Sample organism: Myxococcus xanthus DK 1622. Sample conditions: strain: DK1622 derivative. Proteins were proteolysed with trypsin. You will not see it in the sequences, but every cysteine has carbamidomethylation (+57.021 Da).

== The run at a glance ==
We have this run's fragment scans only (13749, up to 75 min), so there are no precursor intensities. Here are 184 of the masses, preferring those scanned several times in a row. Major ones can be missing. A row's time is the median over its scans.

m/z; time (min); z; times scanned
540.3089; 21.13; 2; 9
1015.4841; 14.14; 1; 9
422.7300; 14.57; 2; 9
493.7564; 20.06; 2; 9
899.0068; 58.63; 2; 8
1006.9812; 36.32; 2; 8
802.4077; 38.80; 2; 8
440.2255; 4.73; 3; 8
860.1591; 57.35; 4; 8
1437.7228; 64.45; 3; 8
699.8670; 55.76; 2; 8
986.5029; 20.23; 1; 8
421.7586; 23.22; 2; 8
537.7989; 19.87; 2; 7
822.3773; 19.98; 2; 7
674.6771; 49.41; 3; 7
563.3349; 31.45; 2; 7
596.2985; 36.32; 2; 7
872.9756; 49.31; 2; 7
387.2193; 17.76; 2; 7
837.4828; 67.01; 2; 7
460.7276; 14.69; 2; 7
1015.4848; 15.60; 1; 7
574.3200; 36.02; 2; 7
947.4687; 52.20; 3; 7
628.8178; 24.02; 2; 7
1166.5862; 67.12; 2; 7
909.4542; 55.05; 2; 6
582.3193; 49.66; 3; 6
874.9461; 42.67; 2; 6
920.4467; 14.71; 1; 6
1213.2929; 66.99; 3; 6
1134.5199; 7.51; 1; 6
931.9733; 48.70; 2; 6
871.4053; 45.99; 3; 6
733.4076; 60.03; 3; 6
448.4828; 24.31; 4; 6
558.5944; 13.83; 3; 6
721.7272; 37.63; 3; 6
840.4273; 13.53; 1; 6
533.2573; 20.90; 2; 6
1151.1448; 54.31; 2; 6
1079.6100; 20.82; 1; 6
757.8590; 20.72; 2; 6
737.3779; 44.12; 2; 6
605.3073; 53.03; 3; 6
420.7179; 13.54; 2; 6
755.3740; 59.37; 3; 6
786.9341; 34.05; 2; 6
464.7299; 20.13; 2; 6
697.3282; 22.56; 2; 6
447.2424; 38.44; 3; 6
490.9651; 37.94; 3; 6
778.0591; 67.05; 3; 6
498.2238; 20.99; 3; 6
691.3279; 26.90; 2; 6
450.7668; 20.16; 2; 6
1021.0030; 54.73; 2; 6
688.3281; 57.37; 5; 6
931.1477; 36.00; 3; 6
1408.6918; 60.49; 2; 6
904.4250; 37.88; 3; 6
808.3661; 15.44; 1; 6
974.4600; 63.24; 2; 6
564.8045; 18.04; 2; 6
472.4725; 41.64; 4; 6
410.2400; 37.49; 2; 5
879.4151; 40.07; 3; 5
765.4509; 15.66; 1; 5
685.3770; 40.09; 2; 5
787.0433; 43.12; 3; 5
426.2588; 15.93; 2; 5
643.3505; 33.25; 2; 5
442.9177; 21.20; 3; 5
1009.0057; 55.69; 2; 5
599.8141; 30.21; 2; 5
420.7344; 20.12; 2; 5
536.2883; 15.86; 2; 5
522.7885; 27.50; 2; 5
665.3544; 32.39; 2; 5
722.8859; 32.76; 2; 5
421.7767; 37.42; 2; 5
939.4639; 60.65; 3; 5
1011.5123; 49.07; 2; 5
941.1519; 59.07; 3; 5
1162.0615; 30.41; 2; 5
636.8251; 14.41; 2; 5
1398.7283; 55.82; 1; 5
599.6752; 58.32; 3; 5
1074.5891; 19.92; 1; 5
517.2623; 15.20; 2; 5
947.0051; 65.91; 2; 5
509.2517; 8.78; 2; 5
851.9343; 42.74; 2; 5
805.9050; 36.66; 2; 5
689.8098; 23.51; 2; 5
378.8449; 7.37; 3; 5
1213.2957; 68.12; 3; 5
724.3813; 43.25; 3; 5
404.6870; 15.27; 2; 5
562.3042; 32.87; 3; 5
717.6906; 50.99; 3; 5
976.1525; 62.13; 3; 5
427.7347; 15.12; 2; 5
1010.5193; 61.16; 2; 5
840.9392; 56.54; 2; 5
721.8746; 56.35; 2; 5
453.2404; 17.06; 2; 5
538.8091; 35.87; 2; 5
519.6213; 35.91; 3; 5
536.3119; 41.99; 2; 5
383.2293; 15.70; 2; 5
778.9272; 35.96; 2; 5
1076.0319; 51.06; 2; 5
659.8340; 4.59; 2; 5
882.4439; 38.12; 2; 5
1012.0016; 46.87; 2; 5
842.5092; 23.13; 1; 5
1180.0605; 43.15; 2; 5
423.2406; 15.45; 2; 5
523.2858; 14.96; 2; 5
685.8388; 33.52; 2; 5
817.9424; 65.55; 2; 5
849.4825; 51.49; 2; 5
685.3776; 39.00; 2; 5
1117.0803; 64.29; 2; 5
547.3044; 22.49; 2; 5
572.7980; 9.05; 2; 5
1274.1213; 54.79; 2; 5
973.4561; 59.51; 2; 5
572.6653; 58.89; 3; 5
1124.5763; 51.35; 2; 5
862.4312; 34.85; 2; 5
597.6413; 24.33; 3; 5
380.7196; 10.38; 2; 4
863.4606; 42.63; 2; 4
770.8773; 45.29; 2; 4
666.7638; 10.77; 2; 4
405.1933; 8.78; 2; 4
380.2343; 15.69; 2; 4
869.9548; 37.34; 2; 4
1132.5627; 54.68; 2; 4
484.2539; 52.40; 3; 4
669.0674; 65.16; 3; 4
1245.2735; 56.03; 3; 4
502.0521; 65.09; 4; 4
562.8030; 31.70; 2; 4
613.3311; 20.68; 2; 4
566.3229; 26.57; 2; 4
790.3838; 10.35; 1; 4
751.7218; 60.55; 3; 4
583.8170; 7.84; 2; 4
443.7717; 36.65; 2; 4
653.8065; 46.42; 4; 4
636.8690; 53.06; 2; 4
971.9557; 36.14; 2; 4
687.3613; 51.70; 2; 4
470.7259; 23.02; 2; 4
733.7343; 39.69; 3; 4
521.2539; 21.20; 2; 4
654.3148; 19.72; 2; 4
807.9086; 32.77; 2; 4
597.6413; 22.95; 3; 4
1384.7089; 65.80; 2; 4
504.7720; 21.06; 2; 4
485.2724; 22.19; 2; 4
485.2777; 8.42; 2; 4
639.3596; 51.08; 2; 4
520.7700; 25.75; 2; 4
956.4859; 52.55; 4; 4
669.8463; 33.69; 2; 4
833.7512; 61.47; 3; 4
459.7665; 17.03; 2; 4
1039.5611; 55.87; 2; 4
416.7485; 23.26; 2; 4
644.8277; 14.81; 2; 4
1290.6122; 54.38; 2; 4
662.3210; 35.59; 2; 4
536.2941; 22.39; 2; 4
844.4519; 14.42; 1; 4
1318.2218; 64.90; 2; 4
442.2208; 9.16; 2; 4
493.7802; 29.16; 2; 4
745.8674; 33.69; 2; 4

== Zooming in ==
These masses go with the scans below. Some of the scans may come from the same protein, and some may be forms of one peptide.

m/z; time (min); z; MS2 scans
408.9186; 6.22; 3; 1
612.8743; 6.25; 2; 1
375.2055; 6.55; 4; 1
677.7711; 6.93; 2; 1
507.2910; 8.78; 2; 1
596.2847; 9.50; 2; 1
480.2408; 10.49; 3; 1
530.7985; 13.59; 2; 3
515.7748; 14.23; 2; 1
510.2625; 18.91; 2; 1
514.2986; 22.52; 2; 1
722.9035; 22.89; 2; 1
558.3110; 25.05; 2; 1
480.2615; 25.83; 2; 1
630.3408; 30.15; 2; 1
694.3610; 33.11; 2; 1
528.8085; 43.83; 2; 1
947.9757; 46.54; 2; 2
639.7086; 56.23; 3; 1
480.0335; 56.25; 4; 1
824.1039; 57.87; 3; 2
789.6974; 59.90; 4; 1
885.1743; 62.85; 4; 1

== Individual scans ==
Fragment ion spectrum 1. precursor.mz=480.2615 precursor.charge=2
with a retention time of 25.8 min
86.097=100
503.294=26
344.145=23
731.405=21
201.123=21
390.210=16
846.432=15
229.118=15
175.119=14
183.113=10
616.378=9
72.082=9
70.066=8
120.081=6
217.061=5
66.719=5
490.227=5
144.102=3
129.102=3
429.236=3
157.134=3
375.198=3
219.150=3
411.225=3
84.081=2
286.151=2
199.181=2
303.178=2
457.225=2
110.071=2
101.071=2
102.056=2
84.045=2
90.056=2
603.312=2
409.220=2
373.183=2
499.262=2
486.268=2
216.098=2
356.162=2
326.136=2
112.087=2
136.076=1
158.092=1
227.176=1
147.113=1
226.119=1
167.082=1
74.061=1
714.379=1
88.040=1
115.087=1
Best hit: LDDILSQR [confident]
From: DUF4476 domain-containing protein (MXAN_5530, Q1D100)
Explained peaks:
86.097=100 imm L/I
503.294=26 y4
344.145=23 b3
731.405=21 y6
201.123=21 a2
390.210=16 y3
846.432=15 y7
229.118=15 b2
175.119=14 y1
183.113=10 ?
616.378=9 y5
72.082=9 ?
70.066=8 ?
120.081=6 ?
217.061=5 ?
66.719=5 ?
490.227=5 ?
144.102=3 ?
129.102=3 ?
429.236=3 a4
157.134=3 ?
375.198=3 ?
219.150=3 ?
411.225=3 ?
84.081=2 ?
286.151=2 y2-NH3
199.181=2 int IL-CO
303.178=2 y2
457.225=2 b4
110.071=2 ?
101.071=2 imm Q
102.056=2 ?
84.045=2 imm Q-NH3
90.056=2 ?
603.312=2 ?
409.220=2 ?
373.183=2 y3-NH3
499.262=2 ?
486.268=2 y4-NH3
216.098=2 int SQ
356.162=2 ?
326.136=2 b3-H2O
112.087=2 imm R-NH3
136.076=1 ?
158.092=1 y1-NH3
227.176=1 int IL
147.113=1 ?
226.119=1 ?
167.082=1 ?
74.061=1 ?
714.379=1 y6-NH3
88.040=1 imm D
115.087=1 ?

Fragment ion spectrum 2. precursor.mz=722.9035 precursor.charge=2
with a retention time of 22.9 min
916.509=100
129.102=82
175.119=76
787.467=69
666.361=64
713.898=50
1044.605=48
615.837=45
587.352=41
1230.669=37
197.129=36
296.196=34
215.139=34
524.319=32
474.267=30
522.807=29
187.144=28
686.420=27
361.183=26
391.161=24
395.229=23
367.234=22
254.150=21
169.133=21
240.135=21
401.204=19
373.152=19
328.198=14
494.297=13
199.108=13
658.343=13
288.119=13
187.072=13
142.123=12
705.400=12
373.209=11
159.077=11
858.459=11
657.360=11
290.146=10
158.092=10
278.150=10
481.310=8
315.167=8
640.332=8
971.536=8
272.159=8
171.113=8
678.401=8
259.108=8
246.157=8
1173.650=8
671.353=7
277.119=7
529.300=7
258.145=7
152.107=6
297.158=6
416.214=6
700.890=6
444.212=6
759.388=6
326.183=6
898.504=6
Best hit: LTGEKETVLLADR [confident]
From: DNA-directed RNA polymerase subunit beta' (rpoC, Q1D7U2)
Explained peaks:
916.509=100 y8
129.102=82 ?
175.119=76 y1
787.467=69 y7
666.361=64 y12++
713.898=50 precursor-H2O++
1044.605=48 y9
615.837=45 y11++
587.352=41 y5
1230.669=37 y11
197.129=36 b2-H2O
296.196=34 ?
215.139=34 b2
524.319=32 ?
474.267=30 y4
522.807=29 y9++
187.144=28 a2
686.420=27 y6
361.183=26 y3
391.161=24 ?
395.229=23 ?
367.234=22 ?
254.150=21 b3-H2O
169.133=21 ?
240.135=21 int EK-H2O
401.204=19 b4
373.152=19 ?
328.198=14 ?
494.297=13 ?
199.108=13 ?
658.343=13 b6
288.119=13 int TGE
187.072=13 int GE
142.123=12 ?
705.400=12 ?
373.209=11 a4
159.077=11 int TG
858.459=11 b8
657.360=11 y12-H2O++
290.146=10 y2
158.092=10 y1-NH3
278.150=10 ?
481.310=8 ?
315.167=8 int GEK
640.332=8 b6-H2O
971.536=8 b9
272.159=8 b3
171.113=8 ?
678.401=8 ?
259.108=8 ?
246.157=8 ?
1173.650=8 y10
671.353=7 ?
277.119=7 ?
529.300=7 b5
258.145=7 int EK
152.107=6 ?
297.158=6 int GEK-H2O
416.214=6 int TGEK
700.890=6 ?
444.212=6 int GEKE
759.388=6 b7
326.183=6 ?
898.504=6 y8-H2O

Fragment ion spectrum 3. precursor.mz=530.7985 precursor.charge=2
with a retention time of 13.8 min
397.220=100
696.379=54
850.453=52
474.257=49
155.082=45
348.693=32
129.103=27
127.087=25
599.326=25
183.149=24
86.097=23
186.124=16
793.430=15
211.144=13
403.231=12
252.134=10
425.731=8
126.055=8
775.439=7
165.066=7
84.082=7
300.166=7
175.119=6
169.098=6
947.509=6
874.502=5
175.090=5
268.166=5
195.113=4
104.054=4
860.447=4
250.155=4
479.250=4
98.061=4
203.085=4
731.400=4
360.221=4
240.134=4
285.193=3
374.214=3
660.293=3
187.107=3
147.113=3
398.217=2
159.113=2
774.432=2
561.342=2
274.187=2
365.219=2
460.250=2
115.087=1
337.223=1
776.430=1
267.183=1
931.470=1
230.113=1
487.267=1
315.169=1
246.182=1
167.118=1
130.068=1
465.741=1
Best hit: LPGPPPQAQR [confident]
From: Lipoprotein (MXAN_6660, Q1CXU6)
Explained peaks:
397.220=100 y7++
696.379=54 y6
850.453=52 y8
474.257=49 y9++
155.082=45 int PG
348.693=32 y6++
129.103=27 ?
127.087=25 int PG-CO
599.326=25 y5
183.149=24 a2
86.097=23 imm L/I
186.124=16 ?
793.430=15 y7
211.144=13 b2
403.231=12 ?
252.134=10 int PGP
425.731=8 y8++
126.055=8 ?
775.439=7 ?
165.066=7 ?
84.082=7 ?
300.166=7 y5++
175.119=6 y1
169.098=6 ?
947.509=6 y9
874.502=5 ?
175.090=5 ?
268.166=5 b3
195.113=4 int PP
104.054=4 ?
860.447=4 ?
250.155=4 b3-H2O
479.250=4 ?
98.061=4 ?
203.085=4 ?
731.400=4 ?
360.221=4 ?
240.134=4 ?
285.193=3 ?
374.214=3 y3
660.293=3 ?
187.107=3 ?
147.113=3 ?
398.217=2 ?
159.113=2 ?
774.432=2 ?
561.342=2 ?
274.187=2 ?
365.219=2 b4
460.250=2 ?
115.087=1 ?
337.223=1 a4
776.430=1 ?
267.183=1 ?
931.470=1 ?
230.113=1 ?
487.267=1 ?
315.169=1 ?
246.182=1 ?
167.118=1 int PP-CO
130.068=1 ?
465.741=1 y9-NH3++

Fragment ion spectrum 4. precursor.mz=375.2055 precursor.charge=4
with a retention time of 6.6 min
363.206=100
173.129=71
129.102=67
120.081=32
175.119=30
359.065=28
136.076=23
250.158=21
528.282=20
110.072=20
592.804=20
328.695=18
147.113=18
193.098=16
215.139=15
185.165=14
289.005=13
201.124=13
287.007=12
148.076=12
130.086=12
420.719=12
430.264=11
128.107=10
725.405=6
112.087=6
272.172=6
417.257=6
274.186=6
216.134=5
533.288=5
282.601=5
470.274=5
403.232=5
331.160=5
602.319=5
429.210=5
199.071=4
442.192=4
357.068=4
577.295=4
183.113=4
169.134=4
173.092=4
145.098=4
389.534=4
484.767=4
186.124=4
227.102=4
Best hit: TVIESKDPEARPR [confident]
From: DNA-directed RNA polymerase subunit beta' (rpoC, Q1D7U2)
Explained peaks:
363.206=100 y6++
173.129=71 a2
129.102=67 ?
120.081=32 ?
175.119=30 y1
359.065=28 ?
136.076=23 ?
250.158=21 y4++
528.282=20 y9++
110.072=20 ?
592.804=20 y10++
328.695=18 ?
147.113=18 ?
193.098=16 ?
215.139=15 ?
185.165=14 ?
289.005=13 ?
201.124=13 b2
287.007=12 ?
148.076=12 ?
130.086=12 ?
420.719=12 y7++
430.264=11 ?
128.107=10 ?
725.405=6 y6
112.087=6 imm R-NH3
272.172=6 y2
417.257=6 ?
274.186=6 ?
216.134=5 int SK
533.288=5 ?
282.601=5 ?
470.274=5 ?
403.232=5 ?
331.160=5 int SKD
602.319=5 ?
429.210=5 ?
199.071=4 ?
442.192=4 ?
357.068=4 ?
577.295=4 ?
183.113=4 b2-H2O
169.134=4 ?
173.092=4 ?
145.098=4 ?
389.534=4 ?
484.767=4 y8++
186.124=4 ?
227.102=4 int PE

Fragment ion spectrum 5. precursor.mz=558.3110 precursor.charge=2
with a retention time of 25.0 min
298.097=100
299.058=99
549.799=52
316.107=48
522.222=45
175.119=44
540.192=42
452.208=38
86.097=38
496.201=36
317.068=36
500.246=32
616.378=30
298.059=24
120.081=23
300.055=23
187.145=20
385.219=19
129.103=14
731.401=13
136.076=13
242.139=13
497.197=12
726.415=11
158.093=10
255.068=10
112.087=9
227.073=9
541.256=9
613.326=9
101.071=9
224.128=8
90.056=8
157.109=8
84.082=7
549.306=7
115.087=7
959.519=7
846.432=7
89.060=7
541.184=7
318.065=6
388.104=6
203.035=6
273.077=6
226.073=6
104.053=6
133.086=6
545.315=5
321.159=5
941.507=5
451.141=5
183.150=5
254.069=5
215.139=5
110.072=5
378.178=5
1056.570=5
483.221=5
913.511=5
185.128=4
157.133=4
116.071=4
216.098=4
Relative to scan 1, this peptide measures about 156.10 Da heavier. Shared peaks include scan 1's y1, y5, y6 and y7. Moved by the same mass: scan 1's b2 to 385.219 (b3 here), b3 to 500.246 (b4 here), b4 to 613.326 (b5 here).
Best hit: RLDDILSQR [confident]
From: DUF4476 domain-containing protein (MXAN_5530, Q1D100)
Explained peaks:
298.097=100 ?
299.058=99 ?
549.799=52 precursor-NH3++
316.107=48 ?
522.222=45 ?
175.119=44 y1
540.192=42 ?
452.208=38 ?
86.097=38 imm L/I
496.201=36 ?
317.068=36 ?
500.246=32 b4
616.378=30 y5
298.059=24 ?
120.081=23 ?
300.055=23 ?
187.145=20 ?
385.219=19 b3
129.103=14 ?
731.401=13 y6
136.076=13 ?
242.139=13 ?
497.197=12 ?
726.415=11 b6
158.093=10 y1-NH3
255.068=10 ?
112.087=9 imm R-NH3
227.073=9 ?
541.256=9 ?
613.326=9 b5
101.071=9 imm Q
224.128=8 ?
90.056=8 ?
157.109=8 y1-H2O
84.082=7 ?
549.306=7 precursor-H2O++
115.087=7 ?
959.519=7 y8
846.432=7 y7
89.060=7 ?
541.184=7 ?
318.065=6 ?
388.104=6 ?
203.035=6 ?
273.077=6 ?
226.073=6 ?
104.053=6 ?
133.086=6 ?
545.315=5 ?
321.159=5 ?
941.507=5 b8
451.141=5 ?
183.150=5 ?
254.069=5 ?
215.139=5 ?
110.072=5 ?
378.178=5 ?
1056.570=5 ?
483.221=5 b4-NH3
913.511=5 a8
185.128=4 ?
157.133=4 ?
116.071=4 ?
216.098=4 ?

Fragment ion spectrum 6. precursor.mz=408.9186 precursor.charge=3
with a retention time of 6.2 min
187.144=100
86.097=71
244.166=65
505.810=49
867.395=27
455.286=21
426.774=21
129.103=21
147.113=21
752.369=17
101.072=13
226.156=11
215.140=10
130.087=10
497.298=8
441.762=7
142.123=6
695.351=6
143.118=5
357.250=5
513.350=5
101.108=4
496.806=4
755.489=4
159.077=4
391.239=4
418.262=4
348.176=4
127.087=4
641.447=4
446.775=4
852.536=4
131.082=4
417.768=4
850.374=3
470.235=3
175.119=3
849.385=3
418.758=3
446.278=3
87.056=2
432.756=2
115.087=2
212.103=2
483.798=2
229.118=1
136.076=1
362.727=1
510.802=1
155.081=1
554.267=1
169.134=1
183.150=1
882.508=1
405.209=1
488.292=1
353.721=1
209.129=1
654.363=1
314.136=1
Best hit: TITGPNKRPLK [confident]
From: DNA-directed RNA polymerase subunit beta' (rpoC, Q1D7U2)
Explained peaks:
187.144=100 a2
86.097=71 imm L/I
244.166=65 ?
505.810=49 y9++
867.395=27 ?
455.286=21 y8++
426.774=21 y7++
129.103=21 y1-H2O
147.113=21 y1
752.369=17 ?
101.072=13 ?
226.156=11 ?
215.140=10 b2
130.087=10 y1-NH3
497.298=8 y9-NH3++
441.762=7 ?
142.123=6 ?
695.351=6 ?
143.118=5 ?
357.250=5 y3
513.350=5 y4
101.108=4 imm K
496.806=4 y9-H2O++
755.489=4 y6
159.077=4 int TG
391.239=4 ?
418.262=4 y7-NH3++
348.176=4 ?
127.087=4 int GP-CO
641.447=4 y5
446.775=4 y8-NH3++
852.536=4 y7
131.082=4 int TG-CO
417.768=4 ?
850.374=3 ?
470.235=3 ?
175.119=3 ?
849.385=3 ?
418.758=3 ?
446.278=3 ?
87.056=2 imm N
432.756=2 ?
115.087=2 ?
212.103=2 int PN
483.798=2 ?
229.118=1 ?
136.076=1 ?
362.727=1 ?
510.802=1 ?
155.081=1 int GP
554.267=1 ?
169.134=1 ?
183.150=1 ?
882.508=1 ?
405.209=1 ?
488.292=1 ?
353.721=1 ?
209.129=1 ?
654.363=1 ?
314.136=1 ?

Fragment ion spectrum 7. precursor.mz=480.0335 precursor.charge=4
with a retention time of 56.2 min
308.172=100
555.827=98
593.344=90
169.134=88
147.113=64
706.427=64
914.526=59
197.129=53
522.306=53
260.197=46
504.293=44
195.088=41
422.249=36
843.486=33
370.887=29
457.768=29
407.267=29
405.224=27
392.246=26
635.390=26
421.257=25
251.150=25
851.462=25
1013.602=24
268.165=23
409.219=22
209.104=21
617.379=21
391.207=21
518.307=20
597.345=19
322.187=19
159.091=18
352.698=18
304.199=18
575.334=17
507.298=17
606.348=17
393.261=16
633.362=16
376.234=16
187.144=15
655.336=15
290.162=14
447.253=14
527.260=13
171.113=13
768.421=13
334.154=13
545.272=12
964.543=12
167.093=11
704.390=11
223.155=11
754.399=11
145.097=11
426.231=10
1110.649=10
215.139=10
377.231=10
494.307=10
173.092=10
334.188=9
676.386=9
Best hit: LGHITLATPVAHIWFLK [confident]
From: DNA-directed RNA polymerase subunit beta' (rpoC, Q1D7U2)
Explained peaks:
308.172=100 b3
555.827=98 y9++
593.344=90 y4
169.134=88 int PV-CO
147.113=64 y1
706.427=64 b7
914.526=59 y7
197.129=53 int PV
522.306=53 b5
260.197=46 y2
504.293=44 b14+++
195.088=41 int GH
422.249=36 y6++
843.486=33 y6
370.887=29 y9+++
457.768=29 y7++
407.267=29 y3
405.224=27 int PVAH
392.246=26 ?
635.390=26 b6
421.257=25 b4
251.150=25 int HI
851.462=25 ?
1013.602=24 y8
268.165=23 int PVA
409.219=22 int GHIT
209.104=21 int AH
617.379=21 b6-H2O
391.207=21 ?
518.307=20 int PVAHI
597.345=19 b12-H2O++
322.187=19 int AHI
159.091=18 imm W
352.698=18 ?
304.199=18 ?
575.334=17 y4-H2O
507.298=17 y8++
606.348=17 b12++
393.261=16 a4
633.362=16 y11-NH3++
376.234=16 ?
187.144=15 int IT-CO
655.336=15 ?
290.162=14 b3-H2O
447.253=14 ?
527.260=13 ?
171.113=13 b2
768.421=13 ?
334.154=13 int WF
545.272=12 ?
964.543=12 ?
167.093=11 int GH-CO
704.390=11 int PVAHIW
223.155=11 int HI-CO
754.399=11 ?
145.097=11 int AT-CO
426.231=10 ?
1110.649=10 y9
215.139=10 int IT
377.231=10 ?
494.307=10 a5
173.092=10 int AT
334.188=9 ?
676.386=9 ?

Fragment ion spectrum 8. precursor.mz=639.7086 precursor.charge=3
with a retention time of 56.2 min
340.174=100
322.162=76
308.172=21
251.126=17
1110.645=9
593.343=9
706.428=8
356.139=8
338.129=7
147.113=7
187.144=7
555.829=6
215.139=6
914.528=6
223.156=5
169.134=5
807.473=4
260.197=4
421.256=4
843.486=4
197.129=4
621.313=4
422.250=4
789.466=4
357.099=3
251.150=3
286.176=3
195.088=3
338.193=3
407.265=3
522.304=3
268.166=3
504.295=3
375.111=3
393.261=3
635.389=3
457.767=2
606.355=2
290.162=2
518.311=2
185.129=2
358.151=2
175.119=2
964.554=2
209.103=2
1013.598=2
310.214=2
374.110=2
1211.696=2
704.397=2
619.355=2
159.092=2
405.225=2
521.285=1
Same neutral mass as scan 7, in a different charge state and at about the same time. Shared peaks include that scan's y4, y6, y6++, y7, y7++, y8, y9 and y9++.
Best hit: LGHITLATPVAHIWFLK [confident]
From: DNA-directed RNA polymerase subunit beta' (rpoC, Q1D7U2)
Explained peaks:
340.174=100 ?
322.162=76 ?
308.172=21 b3
251.126=17 ?
1110.645=9 y9
593.343=9 y4
706.428=8 b7
356.139=8 ?
338.129=7 ?
147.113=7 y1
187.144=7 ?
555.829=6 y9++
215.139=6 ?
914.528=6 y7
223.156=5 ?
169.134=5 ?
807.473=4 b8
260.197=4 y2
421.256=4 b4
843.486=4 y6
197.129=4 ?
621.313=4 ?
422.250=4 y6++
789.466=4 b8-H2O
357.099=3 ?
251.150=3 ?
286.176=3 int TLA
195.088=3 ?
338.193=3 ?
407.265=3 y3
522.304=3 b5
268.166=3 int PVA
504.295=3 b5-H2O
375.111=3 ?
393.261=3 a4
635.389=3 b6
457.767=2 y7++
606.355=2 b12++
290.162=2 b3-H2O
518.311=2 int PVAHI
185.129=2 ?
358.151=2 ?
175.119=2 ?
964.554=2 ?
209.103=2 ?
1013.598=2 y8
310.214=2 ?
374.110=2 ?
1211.696=2 b12
704.397=2 ?
619.355=2 ?
159.092=2 imm W
405.225=2 int PVAH
521.285=1 ?

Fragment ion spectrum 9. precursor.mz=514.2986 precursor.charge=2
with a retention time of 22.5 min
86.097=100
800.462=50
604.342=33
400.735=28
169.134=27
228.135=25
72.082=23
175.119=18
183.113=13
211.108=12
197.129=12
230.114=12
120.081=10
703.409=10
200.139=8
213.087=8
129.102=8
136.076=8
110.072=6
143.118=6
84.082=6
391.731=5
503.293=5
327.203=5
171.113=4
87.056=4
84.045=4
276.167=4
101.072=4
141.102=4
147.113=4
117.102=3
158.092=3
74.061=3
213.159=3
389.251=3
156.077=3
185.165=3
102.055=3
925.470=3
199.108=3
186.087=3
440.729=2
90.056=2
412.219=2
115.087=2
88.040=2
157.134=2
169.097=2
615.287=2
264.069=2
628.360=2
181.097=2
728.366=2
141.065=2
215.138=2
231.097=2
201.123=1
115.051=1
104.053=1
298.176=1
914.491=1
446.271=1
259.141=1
Best hit: INPVTNITR [confident]
From: Penicillin-binding protein 1A (MXAN_5181, Q1D1Y9)
Explained peaks:
86.097=100 imm L/I
800.462=50 y7
604.342=33 y5
400.735=28 y7++
169.134=27 int PV-CO
228.135=25 b2
72.082=23 imm V
175.119=18 y1
183.113=13 int VT-H2O
211.108=12 b2-NH3
197.129=12 int PV
230.114=12 ?
120.081=10 ?
703.409=10 y6
200.139=8 a2
213.087=8 ?
129.102=8 ?
136.076=8 ?
110.072=6 ?
143.118=6 ?
84.082=6 ?
391.731=5 y7-H2O++
503.293=5 y4
327.203=5 ?
171.113=4 ?
87.056=4 imm N
84.045=4 ?
276.167=4 y2
101.072=4 ?
141.102=4 ?
147.113=4 ?
117.102=3 ?
158.092=3 y1-NH3
74.061=3 imm T
213.159=3 ?
389.251=3 y3
156.077=3 ?
185.165=3 ?
102.055=3 ?
925.470=3 ?
199.108=3 ?
186.087=3 ?
440.729=2 ?
90.056=2 ?
412.219=2 int NPVT
115.087=2 ?
88.040=2 ?
157.134=2 ?
169.097=2 ?
615.287=2 ?
264.069=2 ?
628.360=2 ?
181.097=2 ?
728.366=2 ?
141.065=2 ?
215.138=2 int IT
231.097=2 ?
201.123=1 int VT
115.051=1 ?
104.053=1 ?
298.176=1 int PVT
914.491=1 ?
446.271=1 ?
259.141=1 y2-NH3

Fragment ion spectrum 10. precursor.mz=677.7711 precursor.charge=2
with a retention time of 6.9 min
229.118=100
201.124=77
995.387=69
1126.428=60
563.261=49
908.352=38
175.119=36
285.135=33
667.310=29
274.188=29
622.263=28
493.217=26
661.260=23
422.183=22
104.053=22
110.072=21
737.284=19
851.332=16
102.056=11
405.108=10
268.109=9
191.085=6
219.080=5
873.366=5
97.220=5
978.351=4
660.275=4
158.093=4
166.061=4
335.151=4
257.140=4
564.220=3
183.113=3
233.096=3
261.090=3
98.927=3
Best hit: VEMSGNDEASCR [confident]
From: Lipoprotein (MXAN_5228, Q1D1U3)
Explained peaks:
229.118=100 b2
201.124=77 a2
995.387=69 y9
1126.428=60 y10
563.261=49 ?
908.352=38 y8
175.119=36 y1
285.135=33 ?
667.310=29 ?
274.188=29 ?
622.263=28 y5
493.217=26 y4
661.260=23 ?
422.183=22 y3
104.053=22 imm M
110.072=21 ?
737.284=19 y6
851.332=16 y7
102.056=11 imm E
405.108=10 ?
268.109=9 ?
191.085=6 int MS-CO
219.080=5 int MS
873.366=5 ?
97.220=5 ?
978.351=4 y9-NH3
660.275=4 ?
158.093=4 y1-NH3
166.061=4 ?
335.151=4 y2
257.140=4 ?
564.220=3 ?
183.113=3 ?
233.096=3 int EM-CO
261.090=3 int EM
98.927=3 ?

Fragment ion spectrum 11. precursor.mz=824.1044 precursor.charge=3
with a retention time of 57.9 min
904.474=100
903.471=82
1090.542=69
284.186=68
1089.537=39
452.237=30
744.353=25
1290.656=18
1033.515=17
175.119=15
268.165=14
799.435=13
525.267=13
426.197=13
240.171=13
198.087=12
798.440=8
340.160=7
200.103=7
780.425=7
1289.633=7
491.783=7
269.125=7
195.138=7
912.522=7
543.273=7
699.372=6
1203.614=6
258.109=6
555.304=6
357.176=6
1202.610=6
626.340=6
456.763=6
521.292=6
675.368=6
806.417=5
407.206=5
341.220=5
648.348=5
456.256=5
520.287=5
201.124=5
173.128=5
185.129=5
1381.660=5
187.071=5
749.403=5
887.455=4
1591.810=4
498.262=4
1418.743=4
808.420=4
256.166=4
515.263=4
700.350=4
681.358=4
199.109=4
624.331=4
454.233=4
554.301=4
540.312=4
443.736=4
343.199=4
Best hit: VSVGEAVGVIAAQSIGEPGTQLTMR [confident]
From: DNA-directed RNA polymerase subunit beta' (rpoC, Q1D7U2)
Explained peaks:
904.474=100 ?
903.471=82 y8
1090.542=69 ?
284.186=68 ?
1089.537=39 y10
452.237=30 y8++
744.353=25 ?
1290.656=18 ?
1033.515=17 ?
175.119=15 y1
268.165=14 b3-H2O
799.435=13 ?
525.267=13 b6-H2O
426.197=13 ?
240.171=13 ?
198.087=12 ?
798.440=8 b9
340.160=7 ?
200.103=7 ?
780.425=7 b9-H2O
1289.633=7 y12
491.783=7 ?
269.125=7 ?
195.138=7 ?
912.522=7 ?
543.273=7 b6
699.372=6 b8
1203.614=6 y11 13C
258.109=6 int GEA
555.304=6 ?
357.176=6 int VGEA
1202.610=6 y11
626.340=6 ?
456.763=6 ?
521.292=6 ?
675.368=6 ?
806.417=5 y7
407.206=5 y3
341.220=5 int GVIA
648.348=5 y5
456.256=5 ?
520.287=5 y4
201.124=5 ?
173.128=5 ?
185.129=5 ?
1381.660=5 ?
187.071=5 ?
749.403=5 y6
887.455=4 ?
1591.810=4 ?
498.262=4 ?
1418.743=4 ?
808.420=4 ?
256.166=4 int VGV
515.263=4 ?
700.350=4 y13-H2O++
681.358=4 b8-H2O
199.109=4 ?
624.331=4 b7-H2O
454.233=4 b5-H2O
554.301=4 ?
540.312=4 ?
443.736=4 ?
343.199=4 b4

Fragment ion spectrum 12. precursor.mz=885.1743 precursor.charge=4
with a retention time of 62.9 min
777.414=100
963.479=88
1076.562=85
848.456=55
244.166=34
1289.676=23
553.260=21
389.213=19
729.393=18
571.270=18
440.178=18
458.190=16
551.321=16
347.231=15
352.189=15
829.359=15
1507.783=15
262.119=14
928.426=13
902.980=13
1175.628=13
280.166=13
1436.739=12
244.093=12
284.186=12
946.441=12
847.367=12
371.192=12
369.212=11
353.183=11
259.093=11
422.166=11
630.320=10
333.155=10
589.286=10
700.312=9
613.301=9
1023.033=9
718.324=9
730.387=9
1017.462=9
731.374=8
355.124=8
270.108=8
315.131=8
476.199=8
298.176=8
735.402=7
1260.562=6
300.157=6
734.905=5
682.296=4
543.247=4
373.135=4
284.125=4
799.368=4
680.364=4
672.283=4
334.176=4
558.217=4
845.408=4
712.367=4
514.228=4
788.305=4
Best hit: EASSTIEEVANEGGEETPTVAFNVLDAPEGFTVK [confident]
From: Lipoprotein (MXAN_6660, Q1CXU6)
Explained peaks:
777.414=100 y7
963.479=88 y9
1076.562=85 y10
848.456=55 y8
244.166=34 ?
1289.676=23 y12
553.260=21 ?
389.213=19 y7++
729.393=18 ?
571.270=18 b6-H2O
440.178=18 ?
458.190=16 b5-H2O
551.321=16 y5
347.231=15 y3
352.189=15 ?
829.359=15 b8-H2O
1507.783=15 y14
262.119=14 int FN
928.426=13 b9-H2O
902.980=13 y17++
1175.628=13 y11
280.166=13 int PTV-H2O
1436.739=12 y13
244.093=12 int NE
284.186=12 ?
946.441=12 b9
847.367=12 b8
371.192=12 ?
369.212=11 int PTVA
353.183=11 ?
259.093=11 int EE
422.166=11 ?
630.320=10 ?
333.155=10 int AFN
589.286=10 b6
700.312=9 b7-H2O
613.301=9 ?
1023.033=9 ?
718.324=9 b7
730.387=9 ?
1017.462=9 b10
731.374=8 ?
355.124=8 ?
270.108=8 b3-H2O
315.131=8 int ANE
476.199=8 b5
298.176=8 int PTV
735.402=7 ?
1260.562=6 b12
300.157=6 int EVA
734.905=5 ?
682.296=4 ?
543.247=4 ?
373.135=4 int EGGE
284.125=4 int DAP
799.368=4 ?
680.364=4 y6
672.283=4 ?
334.176=4 ?
558.217=4 ?
845.408=4 ?
712.367=4 ?
514.228=4 ?
788.305=4 ?

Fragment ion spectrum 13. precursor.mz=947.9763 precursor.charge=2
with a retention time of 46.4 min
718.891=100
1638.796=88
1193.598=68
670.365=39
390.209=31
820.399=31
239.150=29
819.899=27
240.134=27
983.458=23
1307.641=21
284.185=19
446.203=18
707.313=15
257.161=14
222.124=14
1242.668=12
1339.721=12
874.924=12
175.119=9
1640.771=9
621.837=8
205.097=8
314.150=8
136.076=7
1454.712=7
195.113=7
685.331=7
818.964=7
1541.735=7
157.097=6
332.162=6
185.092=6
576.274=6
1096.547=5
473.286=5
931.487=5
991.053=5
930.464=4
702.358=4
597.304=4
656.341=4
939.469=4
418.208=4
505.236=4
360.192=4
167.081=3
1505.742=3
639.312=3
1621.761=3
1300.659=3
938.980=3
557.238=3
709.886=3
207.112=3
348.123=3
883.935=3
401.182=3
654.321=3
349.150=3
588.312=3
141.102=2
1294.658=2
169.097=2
Best hit: KQPSFNPIYIMADSGAR [confident]
From: DNA-directed RNA polymerase subunit beta' (rpoC, Q1D7U2)
Explained peaks:
718.891=100 ?
1638.796=88 y15
1193.598=68 y11
670.365=39 ?
390.209=31 y4
820.399=31 y8
239.150=29 b2-H2O
819.899=27 y15++
240.134=27 b2-NH3
983.458=23 y9
1307.641=21 y12
284.185=19 ?
446.203=18 int PSFN
707.313=15 y7
257.161=14 b2
222.124=14 ?
1242.668=12 ?
1339.721=12 ?
874.924=12 y16-H2O++
175.119=9 y1
1640.771=9 ?
621.837=8 ?
205.097=8 ?
314.150=8 int PSF-H2O
136.076=7 imm Y
1454.712=7 y13
195.113=7 ?
685.331=7 b6-NH3
818.964=7 ?
1541.735=7 y14
157.097=6 int PS-CO
332.162=6 int PSF
185.092=6 int PS
576.274=6 y6
1096.547=5 y10
473.286=5 ?
931.487=5 ?
991.053=5 ?
930.464=4 ?
702.358=4 b6
597.304=4 y11++
656.341=4 int PSFNPI
939.469=4 precursor-NH3++
418.208=4 ?
505.236=4 y5
360.192=4 ?
167.081=3 int PS-H2O
1505.742=3 b13
639.312=3 ?
1621.761=3 y15-NH3
1300.659=3 ?
938.980=3 precursor-H2O++
557.238=3 ?
709.886=3 ?
207.112=3 ?
348.123=3 ?
883.935=3 y16++
401.182=3 ?
654.321=3 y12++
349.150=3 int SFN
588.312=3 b5
141.102=2 ?
1294.658=2 ?
169.097=2 ?

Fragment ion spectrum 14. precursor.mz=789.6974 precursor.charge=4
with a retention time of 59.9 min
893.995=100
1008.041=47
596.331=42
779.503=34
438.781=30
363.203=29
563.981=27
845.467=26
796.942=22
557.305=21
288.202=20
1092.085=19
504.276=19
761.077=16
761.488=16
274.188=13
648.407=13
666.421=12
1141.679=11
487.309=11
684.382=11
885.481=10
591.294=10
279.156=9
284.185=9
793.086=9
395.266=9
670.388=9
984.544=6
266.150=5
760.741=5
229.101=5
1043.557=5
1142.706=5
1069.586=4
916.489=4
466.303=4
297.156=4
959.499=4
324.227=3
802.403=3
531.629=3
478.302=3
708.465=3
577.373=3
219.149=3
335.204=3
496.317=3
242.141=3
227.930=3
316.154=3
Best hit: APLLATVLPPPAPMPPPQPVVRPISDSELR [confident]
From: DUF4476 domain-containing protein (MXAN_5530, Q1D100)
Explained peaks:
893.995=100 y16++
1008.041=47 y18++
596.331=42 y16+++
779.503=34 b8
438.781=30 ?
363.203=29 int PPPA
563.981=27 y15+++
845.467=26 y15++
796.942=22 y14++
557.305=21 ?
288.202=20 y2
1092.085=19 y20++
504.276=19 y4
761.077=16 ?
761.488=16 b8-H2O
274.188=13 ?
648.407=13 b7-H2O
666.421=12 b7
1141.679=11 ?
487.309=11 ?
684.382=11 y12++
885.481=10 y16-NH3++
591.294=10 int PPPAPM
279.156=9 ?
284.185=9 ?
793.086=9 y22+++
395.266=9 b4
670.388=9 ?
984.544=6 ?
266.150=5 int PPA
760.741=5 y21+++
229.101=5 int PM
1043.557=5 y19++
1142.706=5 ?
1069.586=4 ?
916.489=4 ?
466.303=4 b5
297.156=4 ?
959.499=4 ?
324.227=3 int PLL
802.403=3 y7-NH3
531.629=3 y14+++
478.302=3 ?
708.465=3 ?
577.373=3 ?
219.149=3 ?
335.204=3 ?
496.317=3 ?
242.141=3 ?
227.930=3 ?
316.154=3 ?

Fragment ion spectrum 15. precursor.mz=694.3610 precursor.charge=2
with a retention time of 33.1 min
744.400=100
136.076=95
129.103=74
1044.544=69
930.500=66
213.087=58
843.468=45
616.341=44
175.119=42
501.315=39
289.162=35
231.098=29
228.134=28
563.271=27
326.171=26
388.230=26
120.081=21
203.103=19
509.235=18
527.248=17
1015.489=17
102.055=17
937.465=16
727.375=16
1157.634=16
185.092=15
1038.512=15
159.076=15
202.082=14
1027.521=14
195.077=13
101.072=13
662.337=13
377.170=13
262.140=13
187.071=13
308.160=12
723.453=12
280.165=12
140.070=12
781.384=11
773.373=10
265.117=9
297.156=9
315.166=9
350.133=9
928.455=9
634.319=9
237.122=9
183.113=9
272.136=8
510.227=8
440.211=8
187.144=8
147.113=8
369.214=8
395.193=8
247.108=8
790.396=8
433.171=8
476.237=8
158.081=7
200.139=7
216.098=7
Best hit: ETLNSVQDLVNR [confident]
From: DUF4476 domain-containing protein (MXAN_5530, Q1D100)
Explained peaks:
744.400=100 y6
136.076=95 ?
129.103=74 ?
1044.544=69 y9
930.500=66 y8
213.087=58 b2-H2O
843.468=45 y7
616.341=44 y5
175.119=42 y1
501.315=39 y4
289.162=35 y2
231.098=29 b2
228.134=28 int LN
563.271=27 ?
326.171=26 b3-H2O
388.230=26 y3
120.081=21 ?
203.103=19 a2
509.235=18 ?
527.248=17 b5-H2O
1015.489=17 ?
102.055=17 a1
937.465=16 ?
727.375=16 y6-NH3
1157.634=16 y10
185.092=15 ?
1038.512=15 ?
159.076=15 ?
202.082=14 int NS
1027.521=14 y9-NH3
195.077=13 ?
101.072=13 imm Q
662.337=13 ?
377.170=13 ?
262.140=13 ?
187.071=13 ?
308.160=12 ?
723.453=12 ?
280.165=12 ?
140.070=12 ?
781.384=11 ?
773.373=10 ?
265.117=9 ?
297.156=9 int LNS-H2O
315.166=9 int LNS
350.133=9 ?
928.455=9 ?
634.319=9 ?
237.122=9 ?
183.113=9 ?
272.136=8 y2-NH3
510.227=8 ?
440.211=8 b4-H2O
187.144=8 ?
147.113=8 ?
369.214=8 ?
395.193=8 ?
247.108=8 ?
790.396=8 ?
433.171=8 ?
476.237=8 ?
158.081=7 ?
200.139=7 int LN-CO
216.098=7 ?

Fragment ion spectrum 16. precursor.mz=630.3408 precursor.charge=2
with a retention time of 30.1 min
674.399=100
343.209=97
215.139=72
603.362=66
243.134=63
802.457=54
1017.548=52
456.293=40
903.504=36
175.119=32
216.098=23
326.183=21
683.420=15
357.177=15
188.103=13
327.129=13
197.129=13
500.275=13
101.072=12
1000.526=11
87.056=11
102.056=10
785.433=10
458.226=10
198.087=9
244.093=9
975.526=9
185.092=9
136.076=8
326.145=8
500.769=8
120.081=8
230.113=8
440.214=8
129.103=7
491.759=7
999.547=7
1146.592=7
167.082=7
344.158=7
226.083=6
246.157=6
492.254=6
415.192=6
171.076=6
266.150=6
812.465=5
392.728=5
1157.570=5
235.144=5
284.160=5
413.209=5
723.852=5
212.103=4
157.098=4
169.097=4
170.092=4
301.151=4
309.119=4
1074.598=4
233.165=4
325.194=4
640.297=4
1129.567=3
Best hit: LENTQAFLPAR [confident]
From: Arginine N-succinyltransferase (MXAN_6454, Q1CYE6)
Explained peaks:
674.399=100 y6
343.209=97 y3
215.139=72 a2
603.362=66 y5
243.134=63 b2
802.457=54 y7
1017.548=52 y9
456.293=40 y4
903.504=36 y8
175.119=32 y1
216.098=23 int NT
326.183=21 y3-NH3
683.420=15 ?
357.177=15 b3
188.103=13 int NT-CO
327.129=13 ?
197.129=13 ?
500.275=13 y9-H2O++
101.072=12 imm Q
1000.526=11 y9-NH3
87.056=11 imm N
102.056=10 imm E
785.433=10 y7-NH3
458.226=10 b4
198.087=9 int NT-H2O
244.093=9 int EN
975.526=9 ?
185.092=9 ?
136.076=8 ?
326.145=8 int NTQ-H2O
500.769=8 y9-NH3++
120.081=8 imm F
230.113=8 int TQ
440.214=8 b4-H2O
129.103=7 ?
491.759=7 ?
999.547=7 ?
1146.592=7 y10
167.082=7 ?
344.158=7 int NTQ
226.083=6 int EN-H2O
246.157=6 y2
492.254=6 ?
415.192=6 int NTQA
171.076=6 ?
266.150=6 ?
812.465=5 ?
392.728=5 ?
1157.570=5 ?
235.144=5 ?
284.160=5 ?
413.209=5 ?
723.852=5 ?
212.103=4 int TQ-H2O
157.098=4 ?
169.097=4 int PA
170.092=4 ?
301.151=4 int TQA
309.119=4 ?
1074.598=4 ?
233.165=4 ?
325.194=4 ?
640.297=4 b6-NH3
1129.567=3 y10-NH3

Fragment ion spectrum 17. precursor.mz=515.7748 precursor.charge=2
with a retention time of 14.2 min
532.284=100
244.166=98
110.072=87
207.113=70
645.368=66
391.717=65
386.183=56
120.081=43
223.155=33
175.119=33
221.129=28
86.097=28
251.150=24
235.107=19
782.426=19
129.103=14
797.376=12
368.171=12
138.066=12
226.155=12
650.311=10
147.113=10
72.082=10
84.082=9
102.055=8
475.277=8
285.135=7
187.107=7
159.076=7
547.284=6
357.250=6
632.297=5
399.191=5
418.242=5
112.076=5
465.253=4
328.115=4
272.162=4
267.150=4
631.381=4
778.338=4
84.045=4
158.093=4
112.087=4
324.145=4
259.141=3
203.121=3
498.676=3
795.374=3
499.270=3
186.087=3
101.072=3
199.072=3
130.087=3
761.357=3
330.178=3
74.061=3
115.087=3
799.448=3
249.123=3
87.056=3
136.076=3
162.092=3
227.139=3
Best hit: TFHIGGAATR [confident]
From: DNA-directed RNA polymerase subunit beta' (rpoC, Q1D7U2)
Explained peaks:
532.284=100 y6
244.166=98 ?
110.072=87 imm H
207.113=70 ?
645.368=66 y7
391.717=65 y8++
386.183=56 b3
120.081=43 imm F
223.155=33 int HI-CO
175.119=33 y1
221.129=28 a2
86.097=28 imm L/I
251.150=24 int HI
235.107=19 ?
782.426=19 y8
129.103=14 ?
797.376=12 ?
368.171=12 b3-H2O
138.066=12 ?
226.155=12 ?
650.311=10 ?
147.113=10 ?
72.082=10 ?
84.082=9 ?
102.055=8 ?
475.277=8 ?
285.135=7 int FH
187.107=7 ?
159.076=7 ?
547.284=6 ?
357.250=6 ?
632.297=5 ?
399.191=5 ?
418.242=5 y4
112.076=5 ?
465.253=4 y9++
328.115=4 ?
272.162=4 ?
267.150=4 ?
631.381=4 ?
778.338=4 ?
84.045=4 ?
158.093=4 y1-NH3
112.087=4 imm R-NH3
324.145=4 ?
259.141=3 y2-NH3
203.121=3 ?
498.676=3 ?
795.374=3 ?
499.270=3 b4
186.087=3 int GGA
101.072=3 ?
199.072=3 ?
130.087=3 ?
761.357=3 ?
330.178=3 y3-NH3
74.061=3 a1
115.087=3 ?
799.448=3 ?
249.123=3 b2
87.056=3 ?
136.076=3 ?
162.092=3 ?
227.139=3 ?

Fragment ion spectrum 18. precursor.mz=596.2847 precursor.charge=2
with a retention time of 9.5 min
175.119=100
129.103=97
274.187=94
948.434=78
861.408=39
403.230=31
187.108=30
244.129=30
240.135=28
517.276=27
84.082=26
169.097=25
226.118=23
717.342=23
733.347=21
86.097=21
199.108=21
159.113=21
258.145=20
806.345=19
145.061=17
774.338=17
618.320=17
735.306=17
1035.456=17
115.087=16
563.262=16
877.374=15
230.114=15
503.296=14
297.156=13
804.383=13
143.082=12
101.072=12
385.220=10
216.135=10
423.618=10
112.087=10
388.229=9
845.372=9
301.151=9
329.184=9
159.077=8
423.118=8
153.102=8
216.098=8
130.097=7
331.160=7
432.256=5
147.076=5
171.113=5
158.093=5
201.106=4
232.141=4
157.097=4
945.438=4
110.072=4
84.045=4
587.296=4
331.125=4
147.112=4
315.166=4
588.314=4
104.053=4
Best hit: SGVSGADDAASVR [confident]
From: Polyketide synthase type I (MXAN_4529, Q1D3S6)
Explained peaks:
175.119=100 y1
129.103=97 int GV-CO
274.187=94 y2
948.434=78 y10
861.408=39 y9
403.230=31 ?
187.108=30 int VS
244.129=30 b3
240.135=28 int ASV-H2O
517.276=27 ?
84.082=26 ?
169.097=25 int VS-H2O
226.118=23 b3-H2O
717.342=23 ?
733.347=21 y7
86.097=21 ?
199.108=21 ?
159.113=21 int VS-CO
258.145=20 int ASV
806.345=19 ?
145.061=17 b2
774.338=17 ?
618.320=17 y6
735.306=17 ?
1035.456=17 ?
115.087=16 int AA-CO
563.262=16 ?
877.374=15 ?
230.114=15 int AAS
503.296=14 y5
297.156=13 ?
804.383=13 y8
143.082=12 int AA
101.072=12 ?
385.220=10 ?
216.135=10 a3
423.618=10 ?
112.087=10 imm R-NH3
388.229=9 ?
845.372=9 ?
301.151=9 y6-NH3++
329.184=9 int AASV
159.077=8 int AS
423.118=8 ?
153.102=8 ?
216.098=8 int SGA
130.097=7 ?
331.160=7 b4
432.256=5 y4
147.076=5 ?
171.113=5 ?
158.093=5 y1-NH3
201.106=4 ?
232.141=4 ?
157.097=4 int GV
945.438=4 ?
110.072=4 ?
84.045=4 ?
587.296=4 ?
331.125=4 int SGAD
147.112=4 ?
315.166=4 int VSGA
588.314=4 ?
104.053=4 ?

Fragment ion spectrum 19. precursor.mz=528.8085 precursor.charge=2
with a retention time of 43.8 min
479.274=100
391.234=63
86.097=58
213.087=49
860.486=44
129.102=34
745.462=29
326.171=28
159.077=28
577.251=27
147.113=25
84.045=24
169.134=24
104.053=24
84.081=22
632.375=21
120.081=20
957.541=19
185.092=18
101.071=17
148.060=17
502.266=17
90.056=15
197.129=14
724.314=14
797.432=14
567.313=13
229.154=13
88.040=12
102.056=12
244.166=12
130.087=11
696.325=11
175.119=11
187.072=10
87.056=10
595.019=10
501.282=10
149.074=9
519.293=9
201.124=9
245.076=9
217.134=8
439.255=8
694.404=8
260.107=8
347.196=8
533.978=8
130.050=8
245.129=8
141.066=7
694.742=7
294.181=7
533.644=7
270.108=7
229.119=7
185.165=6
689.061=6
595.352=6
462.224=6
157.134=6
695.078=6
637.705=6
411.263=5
Best hit: VPDLIQPFK [confident]
From: Lipoprotein (MXAN_5228, Q1D1U3)
Explained peaks:
479.274=100 y8++
391.234=63 y3
86.097=58 imm L/I
213.087=49 int PD
860.486=44 y7
129.102=34 y1-H2O
745.462=29 y6
326.171=28 int PDL
159.077=28 ?
577.251=27 ?
147.113=25 y1
84.045=24 imm Q-NH3
169.134=24 a2
104.053=24 ?
84.081=22 imm K-NH3
632.375=21 y5
120.081=20 imm F
957.541=19 y8
185.092=18 int PD-CO
101.071=17 imm Q
148.060=17 ?
502.266=17 y4-NH3
90.056=15 ?
197.129=14 b2
724.314=14 ?
797.432=14 ?
567.313=13 int PDLIQ
229.154=13 ?
88.040=12 imm D
102.056=12 ?
244.166=12 ?
130.087=11 y1-NH3
696.325=11 ?
175.119=11 ?
187.072=10 ?
87.056=10 ?
595.019=10 ?
501.282=10 y4-H2O
149.074=9 ?
519.293=9 y4
201.124=9 int DL-CO
245.076=9 ?
217.134=8 int PF-CO
439.255=8 int PDLI
694.404=8 ?
260.107=8 ?
347.196=8 ?
533.978=8 ?
130.050=8 ?
245.129=8 int PF
141.066=7 ?
694.742=7 ?
294.181=7 y2
533.644=7 ?
270.108=7 ?
229.119=7 int DL
185.165=6 ?
689.061=6 ?
595.352=6 ?
462.224=6 ?
157.134=6 ?
695.078=6 ?
637.705=6 ?
411.263=5 ?

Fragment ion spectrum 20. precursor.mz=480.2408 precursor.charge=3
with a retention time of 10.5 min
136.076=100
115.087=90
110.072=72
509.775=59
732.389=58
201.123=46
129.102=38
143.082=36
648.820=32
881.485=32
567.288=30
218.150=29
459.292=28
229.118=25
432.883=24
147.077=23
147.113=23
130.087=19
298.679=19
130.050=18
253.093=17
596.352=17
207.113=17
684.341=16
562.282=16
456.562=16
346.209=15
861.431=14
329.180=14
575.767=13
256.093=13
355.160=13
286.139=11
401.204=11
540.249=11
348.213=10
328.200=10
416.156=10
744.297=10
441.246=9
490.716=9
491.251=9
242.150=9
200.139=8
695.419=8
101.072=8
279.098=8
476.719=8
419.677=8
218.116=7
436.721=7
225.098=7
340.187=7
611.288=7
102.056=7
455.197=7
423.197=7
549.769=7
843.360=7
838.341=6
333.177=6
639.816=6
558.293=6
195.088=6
Best hit: AAYDHGEVHLQAK [confident]
From: DNA-directed RNA polymerase subunit beta' (rpoC, Q1D7U2)
Explained peaks:
136.076=100 imm Y
115.087=90 a2
110.072=72 imm H
509.775=59 y9++
732.389=58 ?
201.123=46 y2-NH3
129.102=38 y1-H2O
143.082=36 b2
648.820=32 y11++
881.485=32 y8
567.288=30 y10++
218.150=29 y2
459.292=28 y4
229.118=25 int EV
432.883=24 y11+++
147.077=23 ?
147.113=23 y1
130.087=19 y1-NH3
298.679=19 y5++
130.050=18 ?
253.093=17 int DH
596.352=17 y5
207.113=17 ?
684.341=16 y12++
562.282=16 ?
456.562=16 y12+++
346.209=15 y3
861.431=14 ?
329.180=14 y3-NH3
575.767=13 ?
256.093=13 ?
355.160=13 ?
286.139=11 int GEV
401.204=11 ?
540.249=11 ?
348.213=10 y6++
328.200=10 y3-H2O
416.156=10 int YDH
744.297=10 b7
441.246=9 y8++
490.716=9 b9++
491.251=9 ?
242.150=9 int LQ
200.139=8 y2-H2O
695.419=8 y6
101.072=8 imm Q
279.098=8 int YD
476.719=8 ?
419.677=8 ?
218.116=7 ?
436.721=7 ?
225.098=7 int DH-CO
340.187=7 ?
611.288=7 b11++
102.056=7 imm E
455.197=7 ?
423.197=7 int HGEV
549.769=7 ?
843.360=7 b8
838.341=6 ?
333.177=6 ?
639.816=6 y11-H2O++
558.293=6 ?
195.088=6 int HG

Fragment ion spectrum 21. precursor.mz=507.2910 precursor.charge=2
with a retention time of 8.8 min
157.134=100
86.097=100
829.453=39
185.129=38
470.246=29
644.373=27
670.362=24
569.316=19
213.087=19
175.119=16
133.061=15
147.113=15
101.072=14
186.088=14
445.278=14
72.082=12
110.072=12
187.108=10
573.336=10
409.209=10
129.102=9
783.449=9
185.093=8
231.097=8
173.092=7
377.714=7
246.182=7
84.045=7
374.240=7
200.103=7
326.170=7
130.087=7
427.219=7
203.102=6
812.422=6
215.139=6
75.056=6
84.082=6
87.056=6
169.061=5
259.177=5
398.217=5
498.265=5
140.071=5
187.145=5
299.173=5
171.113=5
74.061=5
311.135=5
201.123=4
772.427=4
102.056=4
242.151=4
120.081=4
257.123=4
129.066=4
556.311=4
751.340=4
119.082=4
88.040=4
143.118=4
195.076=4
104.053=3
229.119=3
Best hit: ALGQAQAQVK [confident]
From: Organic solvent ABC transporter (MXAN_3745, Q1D5Z6)
Explained peaks:
157.134=100 a2
86.097=100 imm L/I
829.453=39 y8
185.129=38 b2
470.246=29 ?
644.373=27 y6
670.362=24 ?
569.316=19 ?
213.087=19 ?
175.119=16 ?
133.061=15 ?
147.113=15 y1
101.072=14 imm Q
186.088=14 int GQ
445.278=14 y4
72.082=12 imm V
110.072=12 ?
187.108=10 ?
573.336=10 y5
409.209=10 ?
129.102=9 y1-H2O
783.449=9 ?
185.093=8 ?
231.097=8 ?
173.092=7 ?
377.714=7 ?
246.182=7 y2
84.045=7 imm Q-NH3
374.240=7 y3
200.103=7 int QA
326.170=7 ?
130.087=7 y1-NH3
427.219=7 ?
203.102=6 ?
812.422=6 y8-NH3
215.139=6 ?
75.056=6 ?
84.082=6 imm K-NH3
87.056=6 ?
169.061=5 ?
259.177=5 ?
398.217=5 ?
498.265=5 ?
140.071=5 ?
187.145=5 ?
299.173=5 int LGQ
171.113=5 int LG
74.061=5 ?
311.135=5 ?
201.123=4 ?
772.427=4 y7
102.056=4 ?
242.151=4 b3
120.081=4 ?
257.123=4 int GQA
129.066=4 ?
556.311=4 y5-NH3
751.340=4 ?
119.082=4 ?
88.040=4 ?
143.118=4 int LG-CO
195.076=4 ?
104.053=3 ?
229.119=3 ?

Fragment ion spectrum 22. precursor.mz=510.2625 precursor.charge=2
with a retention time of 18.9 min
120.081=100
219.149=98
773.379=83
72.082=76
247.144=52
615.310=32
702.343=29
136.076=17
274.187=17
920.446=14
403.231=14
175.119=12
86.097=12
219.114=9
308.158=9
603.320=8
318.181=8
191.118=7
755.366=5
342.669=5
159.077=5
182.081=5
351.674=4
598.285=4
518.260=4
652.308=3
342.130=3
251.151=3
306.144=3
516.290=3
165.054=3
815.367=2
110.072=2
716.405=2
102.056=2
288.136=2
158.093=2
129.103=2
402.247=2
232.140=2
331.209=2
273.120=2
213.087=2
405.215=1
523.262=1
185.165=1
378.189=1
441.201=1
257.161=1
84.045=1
Best hit: VFASPDEVR [confident]
From: DNA-directed RNA polymerase subunit beta' (rpoC, Q1D7U2)
Explained peaks:
120.081=100 imm F
219.149=98 a2
773.379=83 y7
72.082=76 imm V
247.144=52 b2
615.310=32 y5
702.343=29 y6
136.076=17 ?
274.187=17 y2
920.446=14 y8
403.231=14 y3
175.119=12 y1
86.097=12 ?
219.114=9 int FA
308.158=9 y5++
603.320=8 ?
318.181=8 b3
191.118=7 int FA-CO
755.366=5 y7-H2O
342.669=5 y6-H2O++
159.077=5 int AS
182.081=5 ?
351.674=4 y6++
598.285=4 y5-NH3
518.260=4 y4
652.308=3 ?
342.130=3 int PDE
251.151=3 ?
306.144=3 int FAS
516.290=3 ?
165.054=3 ?
815.367=2 ?
110.072=2 ?
716.405=2 ?
102.056=2 imm E
288.136=2 int FAS-H2O
158.093=2 y1-NH3
129.103=2 ?
402.247=2 ?
232.140=2 ?
331.209=2 ?
273.120=2 ?
213.087=2 int PD
405.215=1 b4
523.262=1 ?
185.165=1 ?
378.189=1 y7-H2O++
441.201=1 int PDEV
257.161=1 y2-NH3
84.045=1 imm E-H2O

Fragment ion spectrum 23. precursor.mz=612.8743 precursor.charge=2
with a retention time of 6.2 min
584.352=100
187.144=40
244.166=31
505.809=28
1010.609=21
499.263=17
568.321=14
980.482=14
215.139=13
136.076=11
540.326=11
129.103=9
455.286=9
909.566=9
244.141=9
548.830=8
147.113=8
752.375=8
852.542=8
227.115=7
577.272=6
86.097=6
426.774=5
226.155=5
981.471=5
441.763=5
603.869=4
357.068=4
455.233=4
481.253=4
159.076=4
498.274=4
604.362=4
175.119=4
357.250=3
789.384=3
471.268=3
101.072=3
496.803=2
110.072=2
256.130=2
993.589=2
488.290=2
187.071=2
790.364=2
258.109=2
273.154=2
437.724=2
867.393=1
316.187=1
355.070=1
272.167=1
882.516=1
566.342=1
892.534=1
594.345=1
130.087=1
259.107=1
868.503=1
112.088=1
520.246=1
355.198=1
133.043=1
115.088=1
Same neutral mass as scan 6, in a different charge state and at about the same time. Shared peaks include that scan's b2, y1, y3, y7, y7++, y8++ and y9++.
Best hit: TITGPNKRPLK [confident]
From: DNA-directed RNA polymerase subunit beta' (rpoC, Q1D7U2)
Explained peaks:
584.352=100 ?
187.144=40 a2
244.166=31 ?
505.809=28 y9++
1010.609=21 y9
499.263=17 ?
568.321=14 ?
980.482=14 ?
215.139=13 b2
136.076=11 ?
540.326=11 ?
129.103=9 y1-H2O
455.286=9 y8++
909.566=9 y8
244.141=9 ?
548.830=8 ?
147.113=8 y1
752.375=8 ?
852.542=8 y7
227.115=7 ?
577.272=6 ?
86.097=6 imm L/I
426.774=5 y7++
226.155=5 ?
981.471=5 ?
441.763=5 ?
603.869=4 precursor-H2O++
357.068=4 ?
455.233=4 ?
481.253=4 ?
159.076=4 ?
498.274=4 ?
604.362=4 precursor-NH3++
175.119=4 ?
357.250=3 y3
789.384=3 ?
471.268=3 ?
101.072=3 ?
496.803=2 y9-H2O++
110.072=2 ?
256.130=2 int TGP
993.589=2 y9-NH3
488.290=2 ?
187.071=2 ?
790.364=2 ?
258.109=2 ?
273.154=2 ?
437.724=2 ?
867.393=1 ?
316.187=1 b3
355.070=1 ?
272.167=1 ?
882.516=1 ?
566.342=1 ?
892.534=1 y8-NH3
594.345=1 ?
130.087=1 y1-NH3
259.107=1 ?
868.503=1 b8
112.088=1 imm R-NH3
520.246=1 ?
355.198=1 b4-H2O
133.043=1 ?
115.088=1 ?

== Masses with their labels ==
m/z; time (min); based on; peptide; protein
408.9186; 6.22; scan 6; TITGPNKRPLK; rpoC
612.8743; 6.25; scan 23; TITGPNKRPLK; rpoC
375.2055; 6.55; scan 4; TVIESKDPEARPR; rpoC
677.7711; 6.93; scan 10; VEMSGNDEASCR; Lipoprotein (Q1D1U3)
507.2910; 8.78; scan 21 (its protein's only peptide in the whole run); ALGQAQAQVK; Organic solvent ABC transporter (Q1D5Z6) (rests on one peptide)
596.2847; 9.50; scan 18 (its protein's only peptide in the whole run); SGVSGADDAASVR; Polyketide synthase type I (Q1D3S6) (rests on one peptide)
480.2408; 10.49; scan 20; AAYDHGEVHLQAK; rpoC
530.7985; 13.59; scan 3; LPGPPPQAQR; Lipoprotein (Q1CXU6)
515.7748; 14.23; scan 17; TFHIGGAATR; rpoC
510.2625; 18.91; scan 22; VFASPDEVR; rpoC
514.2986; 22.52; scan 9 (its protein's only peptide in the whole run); INPVTNITR; Penicillin-binding protein 1A (Q1D1Y9) (rests on one peptide)
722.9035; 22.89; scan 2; LTGEKETVLLADR; rpoC
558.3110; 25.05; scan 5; RLDDILSQR; DUF4476 domain-containing protein (Q1D100)
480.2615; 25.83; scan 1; LDDILSQR; DUF4476 domain-containing protein (Q1D100)
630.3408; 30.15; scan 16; LENTQAFLPAR; Arginine N-succinyltransferase (Q1CYE6)
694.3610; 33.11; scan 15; ETLNSVQDLVNR; DUF4476 domain-containing protein (Q1D100)
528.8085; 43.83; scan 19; VPDLIQPFK; Lipoprotein (Q1D1U3)
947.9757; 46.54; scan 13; KQPSFNPIYIMADSGAR; rpoC
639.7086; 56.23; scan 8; LGHITLATPVAHIWFLK; rpoC
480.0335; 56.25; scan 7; LGHITLATPVAHIWFLK; rpoC
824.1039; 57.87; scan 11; VSVGEAVGVIAAQSIGEPGTQLTMR; rpoC
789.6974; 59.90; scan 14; APLLATVLPPPAPMPPPQPVVRPISDSELR; DUF4476 domain-containing protein (Q1D100)
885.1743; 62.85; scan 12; EASSTIEEVANEGGEETPTVAFNVLDAPEGFTVK; Lipoprotein (Q1CXU6)

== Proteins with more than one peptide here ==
- Scans 1, 5, 14 and 15: 4 peptides of DUF4476 domain-containing protein (MXAN_5530, Q1D100). These scans cover residues 113-154 and 232-240 of its 240 residues.
- Scans 2, 4, 6, 7, 8, 11, 13, 17, 20, 22 and 23: 9 peptides of DNA-directed RNA polymerase subunit beta' (rpoC, Q1D7U2). These scans cover residues 102-118, 316-326, 527-548, 599-611, 706-722, 900-934 and 1051-1063 of its 1403 residues.
- Scans 3 and 12: 2 peptides of Lipoprotein (MXAN_6660, Q1CXU6). These scans cover residues 33-76 of its 250 residues.
- Scans 10 and 19: 2 peptides of Lipoprotein (MXAN_5228, Q1D1U3). These scans cover residues 235-246 and 252-260 of its 275 residues.